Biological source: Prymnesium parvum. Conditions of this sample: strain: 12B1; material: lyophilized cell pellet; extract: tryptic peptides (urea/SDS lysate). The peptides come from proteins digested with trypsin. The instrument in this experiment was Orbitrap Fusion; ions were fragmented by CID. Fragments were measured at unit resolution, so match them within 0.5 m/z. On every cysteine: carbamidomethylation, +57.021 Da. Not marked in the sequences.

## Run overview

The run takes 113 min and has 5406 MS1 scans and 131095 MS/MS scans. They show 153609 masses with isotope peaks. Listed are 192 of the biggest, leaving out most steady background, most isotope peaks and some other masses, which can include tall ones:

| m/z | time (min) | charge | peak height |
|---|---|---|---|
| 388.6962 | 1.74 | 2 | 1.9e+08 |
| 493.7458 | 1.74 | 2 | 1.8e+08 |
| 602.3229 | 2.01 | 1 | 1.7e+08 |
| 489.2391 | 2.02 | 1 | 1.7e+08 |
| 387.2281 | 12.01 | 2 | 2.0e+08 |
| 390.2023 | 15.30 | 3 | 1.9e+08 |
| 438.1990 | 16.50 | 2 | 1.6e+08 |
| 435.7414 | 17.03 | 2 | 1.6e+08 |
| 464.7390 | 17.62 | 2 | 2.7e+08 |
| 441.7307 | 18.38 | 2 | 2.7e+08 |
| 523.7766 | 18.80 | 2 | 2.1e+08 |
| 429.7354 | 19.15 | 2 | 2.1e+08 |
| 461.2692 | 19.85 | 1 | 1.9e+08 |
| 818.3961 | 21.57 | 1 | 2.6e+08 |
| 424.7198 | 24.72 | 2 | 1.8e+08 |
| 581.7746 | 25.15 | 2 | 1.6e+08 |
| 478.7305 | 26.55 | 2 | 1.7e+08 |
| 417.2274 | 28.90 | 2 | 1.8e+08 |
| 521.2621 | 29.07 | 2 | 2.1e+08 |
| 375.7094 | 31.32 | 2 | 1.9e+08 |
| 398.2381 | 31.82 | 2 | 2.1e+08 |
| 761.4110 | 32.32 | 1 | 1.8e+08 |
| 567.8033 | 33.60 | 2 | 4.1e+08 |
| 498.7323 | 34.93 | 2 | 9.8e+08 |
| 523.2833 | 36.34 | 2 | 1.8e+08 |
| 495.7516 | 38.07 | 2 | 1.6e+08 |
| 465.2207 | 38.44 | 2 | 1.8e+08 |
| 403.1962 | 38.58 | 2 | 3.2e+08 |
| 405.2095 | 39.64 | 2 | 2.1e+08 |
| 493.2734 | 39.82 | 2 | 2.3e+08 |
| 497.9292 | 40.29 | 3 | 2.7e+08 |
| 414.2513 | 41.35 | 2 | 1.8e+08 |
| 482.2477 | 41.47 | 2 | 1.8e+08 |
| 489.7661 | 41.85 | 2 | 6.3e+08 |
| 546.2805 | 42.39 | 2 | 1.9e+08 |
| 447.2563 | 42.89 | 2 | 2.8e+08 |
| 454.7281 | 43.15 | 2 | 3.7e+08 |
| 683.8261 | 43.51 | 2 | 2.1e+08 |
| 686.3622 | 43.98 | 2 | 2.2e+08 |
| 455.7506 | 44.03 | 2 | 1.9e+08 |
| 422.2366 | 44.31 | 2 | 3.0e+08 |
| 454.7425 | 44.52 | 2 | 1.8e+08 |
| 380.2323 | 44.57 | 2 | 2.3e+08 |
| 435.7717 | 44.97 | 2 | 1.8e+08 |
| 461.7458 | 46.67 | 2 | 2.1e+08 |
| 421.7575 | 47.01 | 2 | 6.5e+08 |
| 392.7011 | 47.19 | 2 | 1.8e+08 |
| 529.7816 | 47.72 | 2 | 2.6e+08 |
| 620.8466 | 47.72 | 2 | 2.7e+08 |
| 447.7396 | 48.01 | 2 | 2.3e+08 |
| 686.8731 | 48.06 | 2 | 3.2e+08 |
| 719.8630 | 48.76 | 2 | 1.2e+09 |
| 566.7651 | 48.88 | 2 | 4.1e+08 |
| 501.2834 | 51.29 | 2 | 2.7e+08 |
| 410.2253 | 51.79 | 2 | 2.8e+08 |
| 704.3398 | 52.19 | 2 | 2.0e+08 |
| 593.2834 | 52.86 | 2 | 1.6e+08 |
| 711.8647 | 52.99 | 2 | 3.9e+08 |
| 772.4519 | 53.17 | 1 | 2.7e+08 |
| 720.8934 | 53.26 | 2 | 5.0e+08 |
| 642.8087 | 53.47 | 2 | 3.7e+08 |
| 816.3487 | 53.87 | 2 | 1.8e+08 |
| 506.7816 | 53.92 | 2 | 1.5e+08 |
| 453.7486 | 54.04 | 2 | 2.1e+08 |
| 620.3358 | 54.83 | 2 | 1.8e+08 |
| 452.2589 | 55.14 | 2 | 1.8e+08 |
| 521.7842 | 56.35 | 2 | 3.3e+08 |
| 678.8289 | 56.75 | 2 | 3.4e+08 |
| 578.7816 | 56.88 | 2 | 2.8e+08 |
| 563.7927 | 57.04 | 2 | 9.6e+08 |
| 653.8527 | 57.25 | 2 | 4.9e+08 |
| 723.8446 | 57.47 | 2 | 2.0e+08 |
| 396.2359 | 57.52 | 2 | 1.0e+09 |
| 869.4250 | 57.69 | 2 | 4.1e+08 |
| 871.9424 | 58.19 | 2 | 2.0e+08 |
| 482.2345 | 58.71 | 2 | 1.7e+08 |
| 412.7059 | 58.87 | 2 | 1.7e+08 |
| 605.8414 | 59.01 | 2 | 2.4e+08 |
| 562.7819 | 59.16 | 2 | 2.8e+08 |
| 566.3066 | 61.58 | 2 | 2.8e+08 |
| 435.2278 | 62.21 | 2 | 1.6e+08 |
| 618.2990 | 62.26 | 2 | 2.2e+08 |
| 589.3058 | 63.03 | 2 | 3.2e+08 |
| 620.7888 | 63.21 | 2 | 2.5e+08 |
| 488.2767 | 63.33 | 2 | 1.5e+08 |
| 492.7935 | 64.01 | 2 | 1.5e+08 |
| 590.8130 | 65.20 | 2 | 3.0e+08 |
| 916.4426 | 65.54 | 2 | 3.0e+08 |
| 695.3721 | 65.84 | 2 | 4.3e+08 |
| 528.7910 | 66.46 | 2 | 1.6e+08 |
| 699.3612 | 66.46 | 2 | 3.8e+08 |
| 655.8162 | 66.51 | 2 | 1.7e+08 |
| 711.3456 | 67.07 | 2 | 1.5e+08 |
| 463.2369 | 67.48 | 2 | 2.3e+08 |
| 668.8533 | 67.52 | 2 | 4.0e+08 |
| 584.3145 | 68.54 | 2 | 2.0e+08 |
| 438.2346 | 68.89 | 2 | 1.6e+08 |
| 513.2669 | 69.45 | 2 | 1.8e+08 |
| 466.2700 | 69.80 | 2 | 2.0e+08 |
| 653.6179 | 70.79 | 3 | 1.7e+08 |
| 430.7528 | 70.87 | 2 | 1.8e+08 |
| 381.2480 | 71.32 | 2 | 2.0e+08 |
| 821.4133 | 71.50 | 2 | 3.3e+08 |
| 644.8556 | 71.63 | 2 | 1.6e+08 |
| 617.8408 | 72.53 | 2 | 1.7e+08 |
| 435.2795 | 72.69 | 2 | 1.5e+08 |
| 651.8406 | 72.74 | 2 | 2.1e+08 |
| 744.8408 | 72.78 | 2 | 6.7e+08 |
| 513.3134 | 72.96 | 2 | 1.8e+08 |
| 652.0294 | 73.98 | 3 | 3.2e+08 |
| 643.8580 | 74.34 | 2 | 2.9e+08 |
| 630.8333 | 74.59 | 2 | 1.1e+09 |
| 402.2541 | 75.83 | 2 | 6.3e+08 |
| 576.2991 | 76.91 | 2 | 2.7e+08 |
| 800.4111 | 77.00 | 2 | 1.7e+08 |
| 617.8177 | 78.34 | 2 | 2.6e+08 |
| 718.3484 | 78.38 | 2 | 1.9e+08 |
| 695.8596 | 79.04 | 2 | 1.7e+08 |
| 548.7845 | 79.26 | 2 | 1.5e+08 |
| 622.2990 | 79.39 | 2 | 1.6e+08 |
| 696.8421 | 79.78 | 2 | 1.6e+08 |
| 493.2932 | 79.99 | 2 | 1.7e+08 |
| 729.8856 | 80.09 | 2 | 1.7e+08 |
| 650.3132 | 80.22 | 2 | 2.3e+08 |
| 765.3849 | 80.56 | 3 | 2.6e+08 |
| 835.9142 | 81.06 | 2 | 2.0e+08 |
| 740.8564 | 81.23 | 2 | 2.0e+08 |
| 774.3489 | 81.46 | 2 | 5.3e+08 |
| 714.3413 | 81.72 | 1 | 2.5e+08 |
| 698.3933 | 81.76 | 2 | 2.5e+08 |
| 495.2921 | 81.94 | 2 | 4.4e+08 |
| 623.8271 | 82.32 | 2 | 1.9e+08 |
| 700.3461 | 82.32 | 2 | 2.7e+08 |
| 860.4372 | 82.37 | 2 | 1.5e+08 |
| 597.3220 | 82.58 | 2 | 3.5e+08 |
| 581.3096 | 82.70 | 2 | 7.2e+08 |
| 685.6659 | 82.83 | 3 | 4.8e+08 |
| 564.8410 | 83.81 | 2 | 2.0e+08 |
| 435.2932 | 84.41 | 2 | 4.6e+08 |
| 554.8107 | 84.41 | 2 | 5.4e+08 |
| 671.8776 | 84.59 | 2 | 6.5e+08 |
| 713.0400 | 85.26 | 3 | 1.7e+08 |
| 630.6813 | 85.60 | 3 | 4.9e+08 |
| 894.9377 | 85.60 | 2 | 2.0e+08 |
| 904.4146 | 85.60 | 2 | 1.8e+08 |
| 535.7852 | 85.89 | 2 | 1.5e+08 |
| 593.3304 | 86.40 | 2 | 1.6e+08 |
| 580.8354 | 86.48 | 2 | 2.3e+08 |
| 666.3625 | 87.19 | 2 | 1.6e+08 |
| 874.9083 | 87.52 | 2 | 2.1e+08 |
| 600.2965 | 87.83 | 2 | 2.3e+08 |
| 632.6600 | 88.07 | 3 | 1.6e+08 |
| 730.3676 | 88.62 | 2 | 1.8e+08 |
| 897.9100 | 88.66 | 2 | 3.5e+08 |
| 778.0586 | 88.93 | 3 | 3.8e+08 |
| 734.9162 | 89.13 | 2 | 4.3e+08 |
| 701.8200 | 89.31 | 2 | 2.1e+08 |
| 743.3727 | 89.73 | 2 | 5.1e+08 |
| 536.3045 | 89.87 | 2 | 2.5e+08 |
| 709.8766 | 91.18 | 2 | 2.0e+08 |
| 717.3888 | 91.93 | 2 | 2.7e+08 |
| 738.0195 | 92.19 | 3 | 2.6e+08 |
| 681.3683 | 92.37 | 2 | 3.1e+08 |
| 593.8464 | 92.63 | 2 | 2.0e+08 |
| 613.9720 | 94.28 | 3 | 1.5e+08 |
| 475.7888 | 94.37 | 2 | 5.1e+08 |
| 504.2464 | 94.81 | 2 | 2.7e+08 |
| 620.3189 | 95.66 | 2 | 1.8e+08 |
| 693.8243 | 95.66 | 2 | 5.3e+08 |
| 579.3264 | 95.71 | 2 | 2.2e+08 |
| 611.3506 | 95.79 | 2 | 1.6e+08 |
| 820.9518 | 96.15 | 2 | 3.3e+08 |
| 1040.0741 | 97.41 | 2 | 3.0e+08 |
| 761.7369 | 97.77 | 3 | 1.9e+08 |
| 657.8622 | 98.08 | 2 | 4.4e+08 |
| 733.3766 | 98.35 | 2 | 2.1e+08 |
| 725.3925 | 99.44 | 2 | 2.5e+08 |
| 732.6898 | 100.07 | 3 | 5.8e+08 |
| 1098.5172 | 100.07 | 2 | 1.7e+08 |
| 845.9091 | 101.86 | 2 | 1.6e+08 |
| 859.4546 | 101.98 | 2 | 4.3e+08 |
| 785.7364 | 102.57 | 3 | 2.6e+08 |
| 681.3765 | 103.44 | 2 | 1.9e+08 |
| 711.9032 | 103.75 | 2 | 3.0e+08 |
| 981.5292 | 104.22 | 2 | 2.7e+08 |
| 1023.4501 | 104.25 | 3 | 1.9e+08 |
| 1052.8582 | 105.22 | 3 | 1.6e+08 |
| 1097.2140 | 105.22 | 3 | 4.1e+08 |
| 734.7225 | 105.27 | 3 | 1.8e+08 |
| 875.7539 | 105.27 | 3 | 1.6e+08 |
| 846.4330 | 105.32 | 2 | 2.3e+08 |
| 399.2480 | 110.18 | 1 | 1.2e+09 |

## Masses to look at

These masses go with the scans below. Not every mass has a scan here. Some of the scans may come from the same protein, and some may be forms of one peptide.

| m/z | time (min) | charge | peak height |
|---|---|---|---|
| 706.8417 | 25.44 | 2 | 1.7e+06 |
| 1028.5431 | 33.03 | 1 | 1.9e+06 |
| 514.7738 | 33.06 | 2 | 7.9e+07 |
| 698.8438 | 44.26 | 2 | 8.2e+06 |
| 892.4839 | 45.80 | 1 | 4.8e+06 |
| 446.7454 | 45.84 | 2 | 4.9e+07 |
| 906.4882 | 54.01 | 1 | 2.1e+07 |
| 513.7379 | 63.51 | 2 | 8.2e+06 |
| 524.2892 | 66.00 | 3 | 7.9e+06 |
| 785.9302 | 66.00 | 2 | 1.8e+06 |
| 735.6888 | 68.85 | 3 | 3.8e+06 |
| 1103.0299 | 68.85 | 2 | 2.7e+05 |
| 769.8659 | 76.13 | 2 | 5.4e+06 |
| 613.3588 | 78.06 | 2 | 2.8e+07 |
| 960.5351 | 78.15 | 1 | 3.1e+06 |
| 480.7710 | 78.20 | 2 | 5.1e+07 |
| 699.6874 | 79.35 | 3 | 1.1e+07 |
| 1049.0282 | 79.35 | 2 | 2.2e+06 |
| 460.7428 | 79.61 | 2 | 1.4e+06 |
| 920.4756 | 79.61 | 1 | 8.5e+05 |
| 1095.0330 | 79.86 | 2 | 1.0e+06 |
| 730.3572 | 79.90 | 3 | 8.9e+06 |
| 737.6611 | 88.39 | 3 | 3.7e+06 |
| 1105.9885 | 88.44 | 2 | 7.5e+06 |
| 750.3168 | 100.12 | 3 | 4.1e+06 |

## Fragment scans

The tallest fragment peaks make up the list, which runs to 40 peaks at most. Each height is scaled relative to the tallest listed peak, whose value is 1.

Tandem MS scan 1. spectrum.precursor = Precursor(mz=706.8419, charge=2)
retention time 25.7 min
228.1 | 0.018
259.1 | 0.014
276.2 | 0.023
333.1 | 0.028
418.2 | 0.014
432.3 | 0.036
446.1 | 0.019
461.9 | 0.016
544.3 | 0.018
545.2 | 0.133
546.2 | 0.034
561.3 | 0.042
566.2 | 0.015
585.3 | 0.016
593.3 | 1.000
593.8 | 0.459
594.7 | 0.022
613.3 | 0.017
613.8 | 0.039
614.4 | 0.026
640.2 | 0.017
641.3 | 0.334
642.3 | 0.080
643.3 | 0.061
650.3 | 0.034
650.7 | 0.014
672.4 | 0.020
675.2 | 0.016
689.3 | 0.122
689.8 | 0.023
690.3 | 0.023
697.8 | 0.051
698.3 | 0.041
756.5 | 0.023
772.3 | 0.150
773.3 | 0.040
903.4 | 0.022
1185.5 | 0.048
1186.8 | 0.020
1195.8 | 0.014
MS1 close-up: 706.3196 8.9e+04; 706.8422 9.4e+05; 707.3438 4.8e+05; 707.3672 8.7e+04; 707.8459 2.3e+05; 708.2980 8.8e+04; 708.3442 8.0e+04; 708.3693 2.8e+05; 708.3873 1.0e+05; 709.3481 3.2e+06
What each peak is:
228.1  b2
544.3  y5
545.2  y10(2+)
593.3  y11(2+)
641.3  y6
642.3  y6 13C
650.3  y12(2+)
697.8  prec-H2O(2+)
756.5  y7
772.3  b7
773.3  b7 13C
903.4  y8
1185.5  y11
Proposed peptide: INPGQM(+15.99)DPPTQAK - 99%
Source protein: DUF6815 domain-containing protein (AB1Y20_023403, A0AB34JDR4)

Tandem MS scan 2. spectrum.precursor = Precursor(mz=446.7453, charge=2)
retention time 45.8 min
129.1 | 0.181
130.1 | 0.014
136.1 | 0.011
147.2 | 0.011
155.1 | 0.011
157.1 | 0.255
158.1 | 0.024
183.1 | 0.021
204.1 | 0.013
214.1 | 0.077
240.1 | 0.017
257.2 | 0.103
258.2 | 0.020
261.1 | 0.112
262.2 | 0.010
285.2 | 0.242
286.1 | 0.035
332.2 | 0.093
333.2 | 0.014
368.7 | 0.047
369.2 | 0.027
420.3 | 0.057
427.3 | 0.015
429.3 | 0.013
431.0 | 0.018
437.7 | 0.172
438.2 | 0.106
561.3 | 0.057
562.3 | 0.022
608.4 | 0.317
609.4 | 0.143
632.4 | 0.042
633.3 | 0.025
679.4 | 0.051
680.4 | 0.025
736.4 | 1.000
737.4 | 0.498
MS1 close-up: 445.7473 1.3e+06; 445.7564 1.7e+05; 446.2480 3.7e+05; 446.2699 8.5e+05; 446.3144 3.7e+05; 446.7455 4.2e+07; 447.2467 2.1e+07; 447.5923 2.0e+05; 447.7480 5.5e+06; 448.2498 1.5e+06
What each peak is:
129.1  a2 or y1-H2O
136.1  Imm-Y
157.1  b2
204.1  y2
214.1  b3
257.2  a4
261.1  y3
285.2  b4
332.2  y4
368.7  y8(2+)
420.3  a5
437.7  prec-H2O(2+)
561.3  b6
562.3  b6 13C
608.4  y6
609.4  y6 13C
632.4  b7
679.4  y7
680.4  y7 13C
736.4  y8
737.4  y8 13C
Proposed peptide: GVGAYLAGGK - 99%
Source protein: DUF6815 domain-containing protein (AB1Y20_023403, A0AB34JDR4)

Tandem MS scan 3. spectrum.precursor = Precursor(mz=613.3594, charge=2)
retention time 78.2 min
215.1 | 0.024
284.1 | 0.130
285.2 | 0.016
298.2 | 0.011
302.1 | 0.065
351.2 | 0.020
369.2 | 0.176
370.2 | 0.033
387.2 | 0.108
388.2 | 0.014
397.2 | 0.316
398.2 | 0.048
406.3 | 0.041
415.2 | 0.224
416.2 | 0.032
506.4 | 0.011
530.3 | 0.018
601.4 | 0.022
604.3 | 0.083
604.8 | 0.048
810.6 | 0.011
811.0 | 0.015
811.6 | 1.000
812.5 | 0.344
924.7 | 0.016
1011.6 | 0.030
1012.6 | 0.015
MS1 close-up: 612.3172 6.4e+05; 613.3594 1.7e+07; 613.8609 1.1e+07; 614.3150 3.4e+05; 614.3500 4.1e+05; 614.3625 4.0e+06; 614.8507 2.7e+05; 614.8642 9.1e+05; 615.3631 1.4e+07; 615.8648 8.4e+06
What each peak is:
215.1  b2
284.1  b3-H2O
302.1  b3
387.2  a4
397.2  b4-H2O
398.2  b4-H2O 13C
406.3  y8(2+)
415.2  b4
530.3  y5
601.4  y6
604.3  prec-H2O(2+)
811.6  y8
812.5  y8 13C
1011.6  y10
1012.6  y10 13C
Proposed peptide: VDSIPIANGVIK - 99%
Source protein: DUF6815 domain-containing protein (AB1Y20_023403, A0AB34JDR4)

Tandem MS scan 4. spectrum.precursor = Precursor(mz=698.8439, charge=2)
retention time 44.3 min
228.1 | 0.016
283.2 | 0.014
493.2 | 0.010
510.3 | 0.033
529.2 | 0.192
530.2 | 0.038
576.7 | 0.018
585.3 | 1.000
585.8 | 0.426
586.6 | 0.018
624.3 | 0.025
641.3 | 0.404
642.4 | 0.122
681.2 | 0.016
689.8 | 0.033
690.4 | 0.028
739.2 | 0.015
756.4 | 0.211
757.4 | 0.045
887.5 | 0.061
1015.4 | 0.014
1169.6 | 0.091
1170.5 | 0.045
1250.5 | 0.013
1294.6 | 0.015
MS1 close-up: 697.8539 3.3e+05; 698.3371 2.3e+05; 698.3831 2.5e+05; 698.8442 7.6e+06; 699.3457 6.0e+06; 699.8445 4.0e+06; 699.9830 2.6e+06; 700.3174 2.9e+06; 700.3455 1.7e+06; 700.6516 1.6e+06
Relative to scan 1, the neutral mass is about 16.00 Da lighter. The peaks in common include scan 1's b2 and y6. Moved by the same mass, divided by the ion's charge: that scan's y8 to 887.5, y11 to 1169.6, y11(2+) to 585.3.
What each peak is:
228.1  b2
493.2  b5-NH3
510.3  b5
585.3  y11(2+)
641.3  y6
642.4  y6 13C
689.8  prec-H2O(2+)
756.4  y7 or b7
887.5  y8
1169.6  y11
1170.5  y11 13C
1250.5  b12
Proposed peptide: INPGQMDPPTQAK - 99%
Source protein: DUF6815 domain-containing protein (AB1Y20_023403, A0AB34JDR4)

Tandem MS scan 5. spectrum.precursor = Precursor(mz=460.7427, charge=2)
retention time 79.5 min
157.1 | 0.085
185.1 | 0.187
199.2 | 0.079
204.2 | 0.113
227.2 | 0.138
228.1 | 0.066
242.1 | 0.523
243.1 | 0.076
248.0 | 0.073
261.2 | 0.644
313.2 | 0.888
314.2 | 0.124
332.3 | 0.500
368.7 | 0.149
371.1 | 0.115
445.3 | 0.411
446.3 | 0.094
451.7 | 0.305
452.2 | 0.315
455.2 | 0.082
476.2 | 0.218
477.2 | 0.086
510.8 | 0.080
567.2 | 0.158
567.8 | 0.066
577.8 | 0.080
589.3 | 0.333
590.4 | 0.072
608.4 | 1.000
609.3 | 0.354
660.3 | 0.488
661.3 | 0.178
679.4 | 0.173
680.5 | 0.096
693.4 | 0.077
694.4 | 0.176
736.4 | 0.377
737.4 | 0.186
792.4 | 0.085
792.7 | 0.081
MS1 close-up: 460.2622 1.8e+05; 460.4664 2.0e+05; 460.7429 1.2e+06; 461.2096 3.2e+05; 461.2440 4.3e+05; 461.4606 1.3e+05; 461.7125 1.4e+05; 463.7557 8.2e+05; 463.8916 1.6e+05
Against scan 2, the neutral mass is about 27.99 Da heavier. Shared peaks include that scan's y2, y3, y4, y6, y7, y8 and y8(2+). Moved by the same mass: that scan's b2 to 185.1, b3 to 242.1, b4 to 313.2, b6 to 589.3, b7 to 660.3.
What each peak is:
157.1  a2
185.1  b2
204.2  y2
242.1  b3
261.2  y3
313.2  b4
332.3  y4
368.7  y8(2+)
445.3  y5
446.3  y5 13C
452.2  prec-H2O(2+)
476.2  b5
477.2  b5 13C
589.3  b6
608.4  y6
609.3  y6 13C
660.3  b7
661.3  b7 13C
679.4  y7
680.5  y7 13C
736.4  y8
737.4  y8 13C
Proposed peptide: (+27.99)-GVGAYLAGGK - 90%
Source protein: DUF6815 domain-containing protein (AB1Y20_023403, A0AB34JDR4)

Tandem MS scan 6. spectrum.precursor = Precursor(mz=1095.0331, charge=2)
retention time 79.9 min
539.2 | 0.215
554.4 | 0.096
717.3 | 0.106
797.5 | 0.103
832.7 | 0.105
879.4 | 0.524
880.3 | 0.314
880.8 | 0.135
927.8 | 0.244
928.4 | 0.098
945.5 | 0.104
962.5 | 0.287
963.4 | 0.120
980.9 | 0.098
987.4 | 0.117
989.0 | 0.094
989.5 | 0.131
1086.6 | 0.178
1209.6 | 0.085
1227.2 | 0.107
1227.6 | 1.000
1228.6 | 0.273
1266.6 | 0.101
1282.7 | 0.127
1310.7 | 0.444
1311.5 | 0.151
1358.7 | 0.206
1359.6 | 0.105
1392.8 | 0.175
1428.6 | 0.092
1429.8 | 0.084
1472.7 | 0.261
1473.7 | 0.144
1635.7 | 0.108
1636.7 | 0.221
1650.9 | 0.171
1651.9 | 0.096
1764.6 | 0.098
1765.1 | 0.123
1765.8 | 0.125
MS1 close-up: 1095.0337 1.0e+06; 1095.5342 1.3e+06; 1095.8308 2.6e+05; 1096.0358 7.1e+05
What each peak is:
539.2  y5
554.4  b5
717.3  b6
879.4  y9
880.3  y9 13C
945.5  b8-NH3
962.5  b8
963.4  b8 13C
989.0  y18(2+)
1209.6  y12-H2O
1227.6  y12
1228.6  y12 13C
1282.7  a11
1310.7  b11
1311.5  b11 13C
1358.7  y13
1359.6  y13 13C
1472.7  y14
1473.7  y14 13C
1635.7  y15
1650.9  b15
1651.9  b15 13C
1764.6  y16
Proposed peptide: IVLVEYNMPNHPSGVGGYDK - 90%
Source protein: DUF6815 domain-containing protein (AB1Y20_023403, A0AB34JDR4)

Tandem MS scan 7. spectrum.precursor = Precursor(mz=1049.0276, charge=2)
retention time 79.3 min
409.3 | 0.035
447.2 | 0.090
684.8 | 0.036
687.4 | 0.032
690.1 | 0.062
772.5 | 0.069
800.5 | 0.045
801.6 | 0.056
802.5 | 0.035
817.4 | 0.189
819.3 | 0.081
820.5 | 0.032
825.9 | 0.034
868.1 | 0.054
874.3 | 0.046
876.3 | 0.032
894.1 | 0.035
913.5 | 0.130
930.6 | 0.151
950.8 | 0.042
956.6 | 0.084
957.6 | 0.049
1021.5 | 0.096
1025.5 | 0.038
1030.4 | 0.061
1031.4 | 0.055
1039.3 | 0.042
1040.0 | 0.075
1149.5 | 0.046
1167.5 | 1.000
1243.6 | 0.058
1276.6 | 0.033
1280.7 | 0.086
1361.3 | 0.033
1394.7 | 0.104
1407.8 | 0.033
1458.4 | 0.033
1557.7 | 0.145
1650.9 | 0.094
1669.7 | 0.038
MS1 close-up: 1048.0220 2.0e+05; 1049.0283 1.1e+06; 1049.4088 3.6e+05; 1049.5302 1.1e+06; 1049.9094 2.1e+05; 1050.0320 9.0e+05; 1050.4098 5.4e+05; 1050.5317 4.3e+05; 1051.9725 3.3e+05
What each peak is:
447.2  y5
690.1  y8
800.5  b7-NH3
817.4  b7
819.3  y9
820.5  y9 13C
913.5  b8-NH3
930.6  b8
956.6  y10
957.6  y10 13C
1040.0  prec-H2O(2+)
1149.5  y12-H2O
1167.5  y12
1280.7  y13
1394.7  y14
1407.8  b12
1557.7  y15
1650.9  b15
1669.7  y16-NH3
Proposed peptide: LALIEYNIPNHESGVGGADK - 90%
Source protein: DUF6815 domain-containing protein (AB1Y20_023403, A0AB34JDR4)

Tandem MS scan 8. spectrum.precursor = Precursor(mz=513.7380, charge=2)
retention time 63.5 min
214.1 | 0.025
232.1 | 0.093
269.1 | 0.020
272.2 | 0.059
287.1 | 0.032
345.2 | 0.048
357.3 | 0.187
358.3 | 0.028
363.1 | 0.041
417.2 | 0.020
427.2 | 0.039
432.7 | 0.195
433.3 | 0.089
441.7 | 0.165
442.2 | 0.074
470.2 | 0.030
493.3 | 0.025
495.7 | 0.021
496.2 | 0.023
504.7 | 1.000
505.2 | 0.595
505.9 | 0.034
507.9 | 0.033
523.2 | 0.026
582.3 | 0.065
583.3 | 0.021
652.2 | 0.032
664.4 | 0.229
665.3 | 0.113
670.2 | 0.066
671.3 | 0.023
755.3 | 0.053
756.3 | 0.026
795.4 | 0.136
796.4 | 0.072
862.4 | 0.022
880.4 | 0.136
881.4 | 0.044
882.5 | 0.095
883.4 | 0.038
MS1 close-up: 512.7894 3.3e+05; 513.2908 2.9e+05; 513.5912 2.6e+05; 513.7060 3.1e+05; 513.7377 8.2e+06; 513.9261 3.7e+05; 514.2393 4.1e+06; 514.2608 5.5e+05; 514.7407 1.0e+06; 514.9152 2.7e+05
What each peak is:
214.1  b3-H2O
232.1  b3
345.2  b4-H2O
357.3  y3
358.3  y3 13C
363.1  b4
432.7  y7-H2O(2+)
441.7  y7(2+)
504.7  prec-H2O(2+)
523.2  b5
652.2  b6-H2O
664.4  y5
665.3  y5 13C
670.2  b6
671.3  b6 13C
795.4  y6
796.4  y6 13C
862.4  b8-H2O
880.4  b8
881.4  b8 13C
882.5  y7
883.4  y7 13C
Proposed peptide: SGSMCFPIK - 99%
Source protein: DUF6815 domain-containing protein (AB1Y20_023403, A0AB34JDR4)

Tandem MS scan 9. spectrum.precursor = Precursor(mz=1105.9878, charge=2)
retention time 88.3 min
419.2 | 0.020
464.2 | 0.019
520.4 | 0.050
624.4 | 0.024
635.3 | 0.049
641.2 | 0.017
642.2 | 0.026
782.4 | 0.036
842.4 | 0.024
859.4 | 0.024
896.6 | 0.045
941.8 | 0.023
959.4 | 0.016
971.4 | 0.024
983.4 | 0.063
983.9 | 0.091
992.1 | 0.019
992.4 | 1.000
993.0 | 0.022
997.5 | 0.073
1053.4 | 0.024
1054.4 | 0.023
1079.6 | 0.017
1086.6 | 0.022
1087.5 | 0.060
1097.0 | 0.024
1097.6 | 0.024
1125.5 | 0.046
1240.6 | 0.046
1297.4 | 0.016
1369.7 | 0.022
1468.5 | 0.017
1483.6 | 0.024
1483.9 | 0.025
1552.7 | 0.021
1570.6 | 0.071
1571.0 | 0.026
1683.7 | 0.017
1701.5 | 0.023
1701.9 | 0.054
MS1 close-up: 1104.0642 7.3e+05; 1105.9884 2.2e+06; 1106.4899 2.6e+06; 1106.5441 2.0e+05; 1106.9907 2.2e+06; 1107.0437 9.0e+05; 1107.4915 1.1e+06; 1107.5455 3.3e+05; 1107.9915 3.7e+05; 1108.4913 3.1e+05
What each peak is:
419.2  y3
520.4  y4
624.4  b6-NH3
635.3  y5
782.4  y6
842.4  b8
896.6  y7
971.4  b9
983.4  y17-H2O(2+)
992.4  y17(2+)
997.5  y8
1086.6  b10
1097.0  prec-H2O(2+)
1125.5  y9
1240.6  y10
1369.7  y11
1483.6  y12
1552.7  y13-H2O
1570.6  y13
1683.7  y14-H2O
1701.9  y14
Proposed peptide: INPGQMSNEDQTNFDTLMR - 99%
Source protein: DUF6815 domain-containing protein (AB1Y20_023403, A0AB34JDR4)

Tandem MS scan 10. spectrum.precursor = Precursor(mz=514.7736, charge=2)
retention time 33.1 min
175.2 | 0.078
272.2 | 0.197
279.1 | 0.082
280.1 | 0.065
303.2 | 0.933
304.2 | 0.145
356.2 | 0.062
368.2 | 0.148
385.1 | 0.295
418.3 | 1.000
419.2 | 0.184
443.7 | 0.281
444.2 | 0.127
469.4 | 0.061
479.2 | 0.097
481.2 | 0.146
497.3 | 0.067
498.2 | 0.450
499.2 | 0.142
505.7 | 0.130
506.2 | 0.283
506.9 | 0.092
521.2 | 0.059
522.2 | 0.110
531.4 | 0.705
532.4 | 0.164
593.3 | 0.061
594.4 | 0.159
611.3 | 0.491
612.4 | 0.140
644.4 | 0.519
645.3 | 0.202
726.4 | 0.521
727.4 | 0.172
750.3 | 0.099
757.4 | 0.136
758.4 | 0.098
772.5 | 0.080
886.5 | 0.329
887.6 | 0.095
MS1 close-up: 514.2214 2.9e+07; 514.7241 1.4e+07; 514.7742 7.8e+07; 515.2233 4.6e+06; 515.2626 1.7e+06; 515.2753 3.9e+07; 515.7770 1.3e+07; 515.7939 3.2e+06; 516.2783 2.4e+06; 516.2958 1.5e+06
What each peak is:
175.2  y1
303.2  y2
368.2  b5-NH3
385.1  b5
418.3  y3
419.2  y3 13C
443.7  y8(2+)
479.2  y9(2+)
481.2  b6-NH3
498.2  b6
499.2  b6 13C
505.7  prec-H2O(2+)
531.4  y4
532.4  y4 13C
593.3  b7-H2O
594.4  b7-NH3
611.3  b7
612.4  b7 13C
644.4  y5
645.3  y5 13C
726.4  b8
727.4  b8 13C
772.5  y6
886.5  y8
887.6  y8 13C
Proposed peptide: AAGGQLIDQR - 99%
Source protein: DUF6815 domain-containing protein (AB1Y20_023403, A0AB34JDR4)

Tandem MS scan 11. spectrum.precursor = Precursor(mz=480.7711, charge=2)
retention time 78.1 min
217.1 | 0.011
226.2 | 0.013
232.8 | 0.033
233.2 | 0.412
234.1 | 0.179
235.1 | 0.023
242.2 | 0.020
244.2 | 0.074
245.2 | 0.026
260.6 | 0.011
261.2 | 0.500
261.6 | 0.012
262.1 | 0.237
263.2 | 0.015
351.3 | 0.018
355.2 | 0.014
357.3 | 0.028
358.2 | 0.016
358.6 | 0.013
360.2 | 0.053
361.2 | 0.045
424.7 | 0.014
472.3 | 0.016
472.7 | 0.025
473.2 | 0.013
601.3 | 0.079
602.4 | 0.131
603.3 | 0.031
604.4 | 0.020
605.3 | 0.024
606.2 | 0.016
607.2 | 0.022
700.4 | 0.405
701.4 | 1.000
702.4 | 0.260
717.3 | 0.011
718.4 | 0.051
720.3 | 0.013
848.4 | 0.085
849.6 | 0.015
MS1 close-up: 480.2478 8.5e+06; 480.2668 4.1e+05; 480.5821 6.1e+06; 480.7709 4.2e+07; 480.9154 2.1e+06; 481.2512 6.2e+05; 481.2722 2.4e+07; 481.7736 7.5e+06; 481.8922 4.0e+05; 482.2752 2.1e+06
What each peak is:
233.2  a2
244.2  y2
261.2  b2
357.3  y3
360.2  b3
601.3  y5
700.4  y6
Proposed peptide: LFVEDLPK - 99%
Source protein: DUF6815 domain-containing protein (AB1Y20_023403, A0AB34JDR4)

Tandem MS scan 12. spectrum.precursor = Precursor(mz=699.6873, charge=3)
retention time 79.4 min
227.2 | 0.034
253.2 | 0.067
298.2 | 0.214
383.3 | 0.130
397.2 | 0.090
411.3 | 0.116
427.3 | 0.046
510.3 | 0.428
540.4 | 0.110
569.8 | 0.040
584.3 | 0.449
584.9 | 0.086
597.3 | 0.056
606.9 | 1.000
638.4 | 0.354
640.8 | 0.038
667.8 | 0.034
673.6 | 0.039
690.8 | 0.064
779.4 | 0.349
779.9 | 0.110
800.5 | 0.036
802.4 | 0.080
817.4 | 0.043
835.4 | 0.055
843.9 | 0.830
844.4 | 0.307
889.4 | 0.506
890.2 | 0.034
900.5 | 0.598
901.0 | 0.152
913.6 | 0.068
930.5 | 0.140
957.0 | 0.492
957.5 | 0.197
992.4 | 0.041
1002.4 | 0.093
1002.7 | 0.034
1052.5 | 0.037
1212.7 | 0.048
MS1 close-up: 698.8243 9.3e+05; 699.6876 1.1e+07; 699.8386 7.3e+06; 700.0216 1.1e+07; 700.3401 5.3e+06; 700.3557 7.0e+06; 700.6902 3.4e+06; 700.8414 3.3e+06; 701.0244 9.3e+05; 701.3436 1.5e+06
What each peak is:
298.2  b3
383.3  a4
411.3  b4
540.4  b5
584.3  y12(2+)
638.4  y18(3+)
640.8  y13(2+)
779.4  y15(2+)
800.5  b7-NH3
802.4  y9-NH3
843.9  y16(2+)
900.5  y17(2+)
913.6  b8-NH3
930.5  b8
957.0  y18(2+)
992.4  y19(2+)
1052.5  y11-H2O
Proposed peptide: LALIEYNIPNHESGVGGADK - 90%
Source protein: DUF6815 domain-containing protein (AB1Y20_023403, A0AB34JDR4)

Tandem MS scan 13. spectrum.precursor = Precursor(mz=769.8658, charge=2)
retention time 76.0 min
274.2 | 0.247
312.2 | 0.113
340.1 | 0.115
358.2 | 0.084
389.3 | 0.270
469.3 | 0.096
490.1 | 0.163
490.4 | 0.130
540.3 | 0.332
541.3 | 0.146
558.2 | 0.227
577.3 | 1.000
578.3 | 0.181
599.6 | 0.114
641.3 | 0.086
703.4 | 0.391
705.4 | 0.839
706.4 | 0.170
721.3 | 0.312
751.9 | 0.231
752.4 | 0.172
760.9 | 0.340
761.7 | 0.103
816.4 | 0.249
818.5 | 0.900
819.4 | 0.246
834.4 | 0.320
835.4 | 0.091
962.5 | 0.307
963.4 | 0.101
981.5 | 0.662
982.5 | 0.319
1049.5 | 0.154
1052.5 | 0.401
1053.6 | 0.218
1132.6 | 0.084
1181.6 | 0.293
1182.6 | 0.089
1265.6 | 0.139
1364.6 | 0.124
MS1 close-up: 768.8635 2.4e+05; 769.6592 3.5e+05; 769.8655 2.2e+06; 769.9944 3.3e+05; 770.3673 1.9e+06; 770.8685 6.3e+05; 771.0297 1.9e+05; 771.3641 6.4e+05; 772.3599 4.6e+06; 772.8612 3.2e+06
What each peak is:
274.2  y2
340.1  b3-H2O
358.2  b3
389.3  y3
469.3  b4-H2O
490.4  y4
540.3  b5-H2O
541.3  b5-H2O 13C
558.2  b5
577.3  y5
578.3  y5 13C
641.3  y11(2+)
703.4  b6-H2O
705.4  y6
706.4  y6 13C
721.3  b6
760.9  prec-H2O(2+)
816.4  b7-H2O
818.5  y7
819.4  y7 13C
834.4  b7
835.4  b7 13C
962.5  b8
963.4  b8 13C
981.5  y8
982.5  y8 13C
1049.5  b9
1052.5  y9
1053.6  y9 13C
1132.6  b10-H2O
1181.6  y10
1182.6  y10 13C
1265.6  b11
1364.6  b12
Proposed peptide: EEVEAYLQSTDVR - 99%
Source protein: DUF6815 domain-containing protein (AB1Y20_023403, A0AB34JDR4)

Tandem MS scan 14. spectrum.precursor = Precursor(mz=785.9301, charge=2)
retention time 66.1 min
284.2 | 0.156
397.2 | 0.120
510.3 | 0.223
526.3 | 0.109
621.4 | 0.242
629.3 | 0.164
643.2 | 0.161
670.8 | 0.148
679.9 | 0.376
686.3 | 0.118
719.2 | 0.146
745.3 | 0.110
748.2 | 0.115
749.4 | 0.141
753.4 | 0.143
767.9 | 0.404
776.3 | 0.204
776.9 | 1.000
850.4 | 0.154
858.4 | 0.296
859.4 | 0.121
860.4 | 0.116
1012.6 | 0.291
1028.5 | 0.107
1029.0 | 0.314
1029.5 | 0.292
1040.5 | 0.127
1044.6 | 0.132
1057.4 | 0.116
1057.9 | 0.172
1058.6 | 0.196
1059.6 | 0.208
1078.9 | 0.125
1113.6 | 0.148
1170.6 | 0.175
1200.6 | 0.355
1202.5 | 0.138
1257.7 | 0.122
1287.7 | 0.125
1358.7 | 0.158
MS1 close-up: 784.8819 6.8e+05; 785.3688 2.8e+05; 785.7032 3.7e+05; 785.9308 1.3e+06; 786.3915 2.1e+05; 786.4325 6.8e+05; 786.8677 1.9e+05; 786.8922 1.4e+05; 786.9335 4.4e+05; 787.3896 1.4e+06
What each peak is:
284.2  y2
397.2  y3
510.3  y4
621.4  y5-NH3
629.3  y11(2+)
670.8  y12-H2O(2+)
679.9  y12(2+)
776.9  prec-H2O(2+)
1012.6  y8
1044.6  b10-NH3
1113.6  y9
1170.6  y10
1257.7  y11
1287.7  b12
1358.7  y12
Proposed peptide: VLTSGTTCLQLIHK - 99%
Source protein: DUF6815 domain-containing protein (AB1Y20_023403, A0AB34JDR4)

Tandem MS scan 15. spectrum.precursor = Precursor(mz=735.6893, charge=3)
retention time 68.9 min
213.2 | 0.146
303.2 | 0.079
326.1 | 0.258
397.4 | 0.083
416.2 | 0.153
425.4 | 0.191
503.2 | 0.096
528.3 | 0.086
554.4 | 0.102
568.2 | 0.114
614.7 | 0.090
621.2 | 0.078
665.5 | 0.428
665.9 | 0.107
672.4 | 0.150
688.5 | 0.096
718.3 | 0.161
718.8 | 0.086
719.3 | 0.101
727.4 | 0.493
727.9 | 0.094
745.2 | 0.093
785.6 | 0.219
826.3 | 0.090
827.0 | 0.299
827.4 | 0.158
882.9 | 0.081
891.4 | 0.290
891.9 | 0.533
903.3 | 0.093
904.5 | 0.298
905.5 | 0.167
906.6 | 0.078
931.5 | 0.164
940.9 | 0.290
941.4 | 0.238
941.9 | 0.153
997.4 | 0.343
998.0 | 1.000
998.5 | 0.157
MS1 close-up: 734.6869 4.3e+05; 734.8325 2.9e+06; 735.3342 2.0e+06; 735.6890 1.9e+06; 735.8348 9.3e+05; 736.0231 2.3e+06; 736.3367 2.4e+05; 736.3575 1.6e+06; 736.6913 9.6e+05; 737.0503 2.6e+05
What each peak is:
213.2  b2
326.1  b3
425.4  b4 or y3
554.4  b5
614.7  y12(2+)
621.2  y6-NH3
665.5  y18(3+)
745.2  y14(2+)
826.3  y15(2+)
891.4  b17(2+) or y16(2+)
940.9  y17(2+)
997.4  y18(2+)
Proposed peptide: IVLVEYNM(+15.99)PNHPSGVGGYDK - 90%
Source protein: DUF6815 domain-containing protein (AB1Y20_023403, A0AB34JDR4)

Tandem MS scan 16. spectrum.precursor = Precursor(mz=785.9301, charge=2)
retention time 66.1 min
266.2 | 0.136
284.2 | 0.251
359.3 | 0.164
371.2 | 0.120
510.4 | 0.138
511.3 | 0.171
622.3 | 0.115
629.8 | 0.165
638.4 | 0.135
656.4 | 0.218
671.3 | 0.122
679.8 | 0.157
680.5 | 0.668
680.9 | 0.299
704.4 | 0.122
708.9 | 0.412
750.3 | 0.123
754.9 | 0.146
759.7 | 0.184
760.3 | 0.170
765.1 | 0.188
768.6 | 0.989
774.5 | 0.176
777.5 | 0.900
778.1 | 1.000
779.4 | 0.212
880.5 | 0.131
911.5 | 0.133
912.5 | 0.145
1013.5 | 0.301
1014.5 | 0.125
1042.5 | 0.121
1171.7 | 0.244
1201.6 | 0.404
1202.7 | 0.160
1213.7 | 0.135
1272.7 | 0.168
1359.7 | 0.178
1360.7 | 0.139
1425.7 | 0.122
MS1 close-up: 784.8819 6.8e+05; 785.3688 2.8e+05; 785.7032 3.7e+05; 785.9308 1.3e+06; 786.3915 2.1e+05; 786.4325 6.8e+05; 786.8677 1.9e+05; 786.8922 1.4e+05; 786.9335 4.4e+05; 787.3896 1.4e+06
Same precursor as scan 14 and at about the same time. Recurring here: scan 14's y2, y4 and y12(2+).
What each peak is:
266.2  y2-H2O
284.2  y2
510.4  y4
638.4  y5
679.8  y12(2+)
911.5  y7
Proposed peptide: VLTSGTTCLQLIHK - 90%
Source protein: DUF6815 domain-containing protein (AB1Y20_023403, A0AB34JDR4)

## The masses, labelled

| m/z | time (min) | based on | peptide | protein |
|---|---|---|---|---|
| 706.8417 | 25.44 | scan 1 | INPGQM(+15.99)DPPTQAK | DUF6815 domain-containing protein (A0AB34JDR4) |
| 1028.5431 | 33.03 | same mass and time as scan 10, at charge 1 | AAGGQLIDQR | DUF6815 domain-containing protein (A0AB34JDR4) |
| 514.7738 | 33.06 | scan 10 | AAGGQLIDQR | DUF6815 domain-containing protein (A0AB34JDR4) |
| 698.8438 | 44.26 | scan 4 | INPGQMDPPTQAK | DUF6815 domain-containing protein (A0AB34JDR4) |
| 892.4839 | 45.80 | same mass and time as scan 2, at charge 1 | GVGAYLAGGK | DUF6815 domain-containing protein (A0AB34JDR4) |
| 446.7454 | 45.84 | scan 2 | GVGAYLAGGK | DUF6815 domain-containing protein (A0AB34JDR4) |
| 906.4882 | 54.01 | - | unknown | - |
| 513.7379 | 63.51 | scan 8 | SGSMCFPIK | DUF6815 domain-containing protein (A0AB34JDR4) |
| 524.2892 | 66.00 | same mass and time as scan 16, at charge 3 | VLTSGTTCLQLIHK | DUF6815 domain-containing protein (A0AB34JDR4) |
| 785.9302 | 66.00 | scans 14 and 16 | VLTSGTTCLQLIHK | DUF6815 domain-containing protein (A0AB34JDR4) |
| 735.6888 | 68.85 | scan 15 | IVLVEYNM(+15.99)PNHPSGVGGYDK | DUF6815 domain-containing protein (A0AB34JDR4) |
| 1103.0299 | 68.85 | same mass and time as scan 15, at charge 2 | IVLVEYNM(+15.99)PNHPSGVGGYDK | DUF6815 domain-containing protein (A0AB34JDR4) |
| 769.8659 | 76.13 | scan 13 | EEVEAYLQSTDVR | DUF6815 domain-containing protein (A0AB34JDR4) |
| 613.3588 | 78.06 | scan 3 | VDSIPIANGVIK | DUF6815 domain-containing protein (A0AB34JDR4) |
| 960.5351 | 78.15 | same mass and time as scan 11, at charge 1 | LFVEDLPK | DUF6815 domain-containing protein (A0AB34JDR4) |
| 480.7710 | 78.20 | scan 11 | LFVEDLPK | DUF6815 domain-containing protein (A0AB34JDR4) |
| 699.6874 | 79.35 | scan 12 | LALIEYNIPNHESGVGGADK | DUF6815 domain-containing protein (A0AB34JDR4) |
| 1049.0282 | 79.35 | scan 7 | LALIEYNIPNHESGVGGADK | DUF6815 domain-containing protein (A0AB34JDR4) |
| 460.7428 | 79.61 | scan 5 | (+27.99)-GVGAYLAGGK | DUF6815 domain-containing protein (A0AB34JDR4) |
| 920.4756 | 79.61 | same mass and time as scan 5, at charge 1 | (+27.99)-GVGAYLAGGK | DUF6815 domain-containing protein (A0AB34JDR4) |
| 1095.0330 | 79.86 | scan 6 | IVLVEYNMPNHPSGVGGYDK | DUF6815 domain-containing protein (A0AB34JDR4) |
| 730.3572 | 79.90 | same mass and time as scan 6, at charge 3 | IVLVEYNMPNHPSGVGGYDK | DUF6815 domain-containing protein (A0AB34JDR4) |
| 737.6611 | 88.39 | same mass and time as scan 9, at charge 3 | INPGQMSNEDQTNFDTLMR | DUF6815 domain-containing protein (A0AB34JDR4) |
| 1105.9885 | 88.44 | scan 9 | INPGQMSNEDQTNFDTLMR | DUF6815 domain-containing protein (A0AB34JDR4) |
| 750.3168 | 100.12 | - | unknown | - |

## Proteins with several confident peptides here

- Scans 1, 2, 3, 4, 5, 6, 7, 8, 9, 10, 11, 12, 13, 14, 15 and 16: 11 peptides of DUF6815 domain-containing protein (AB1Y20_023403, A0AB34JDR4). These scans cover residues 6-18, 78-97, 104-124, 147-159, 301-320, 332-345, 379-386, 502-521 and 571-589 of its 1337 residues.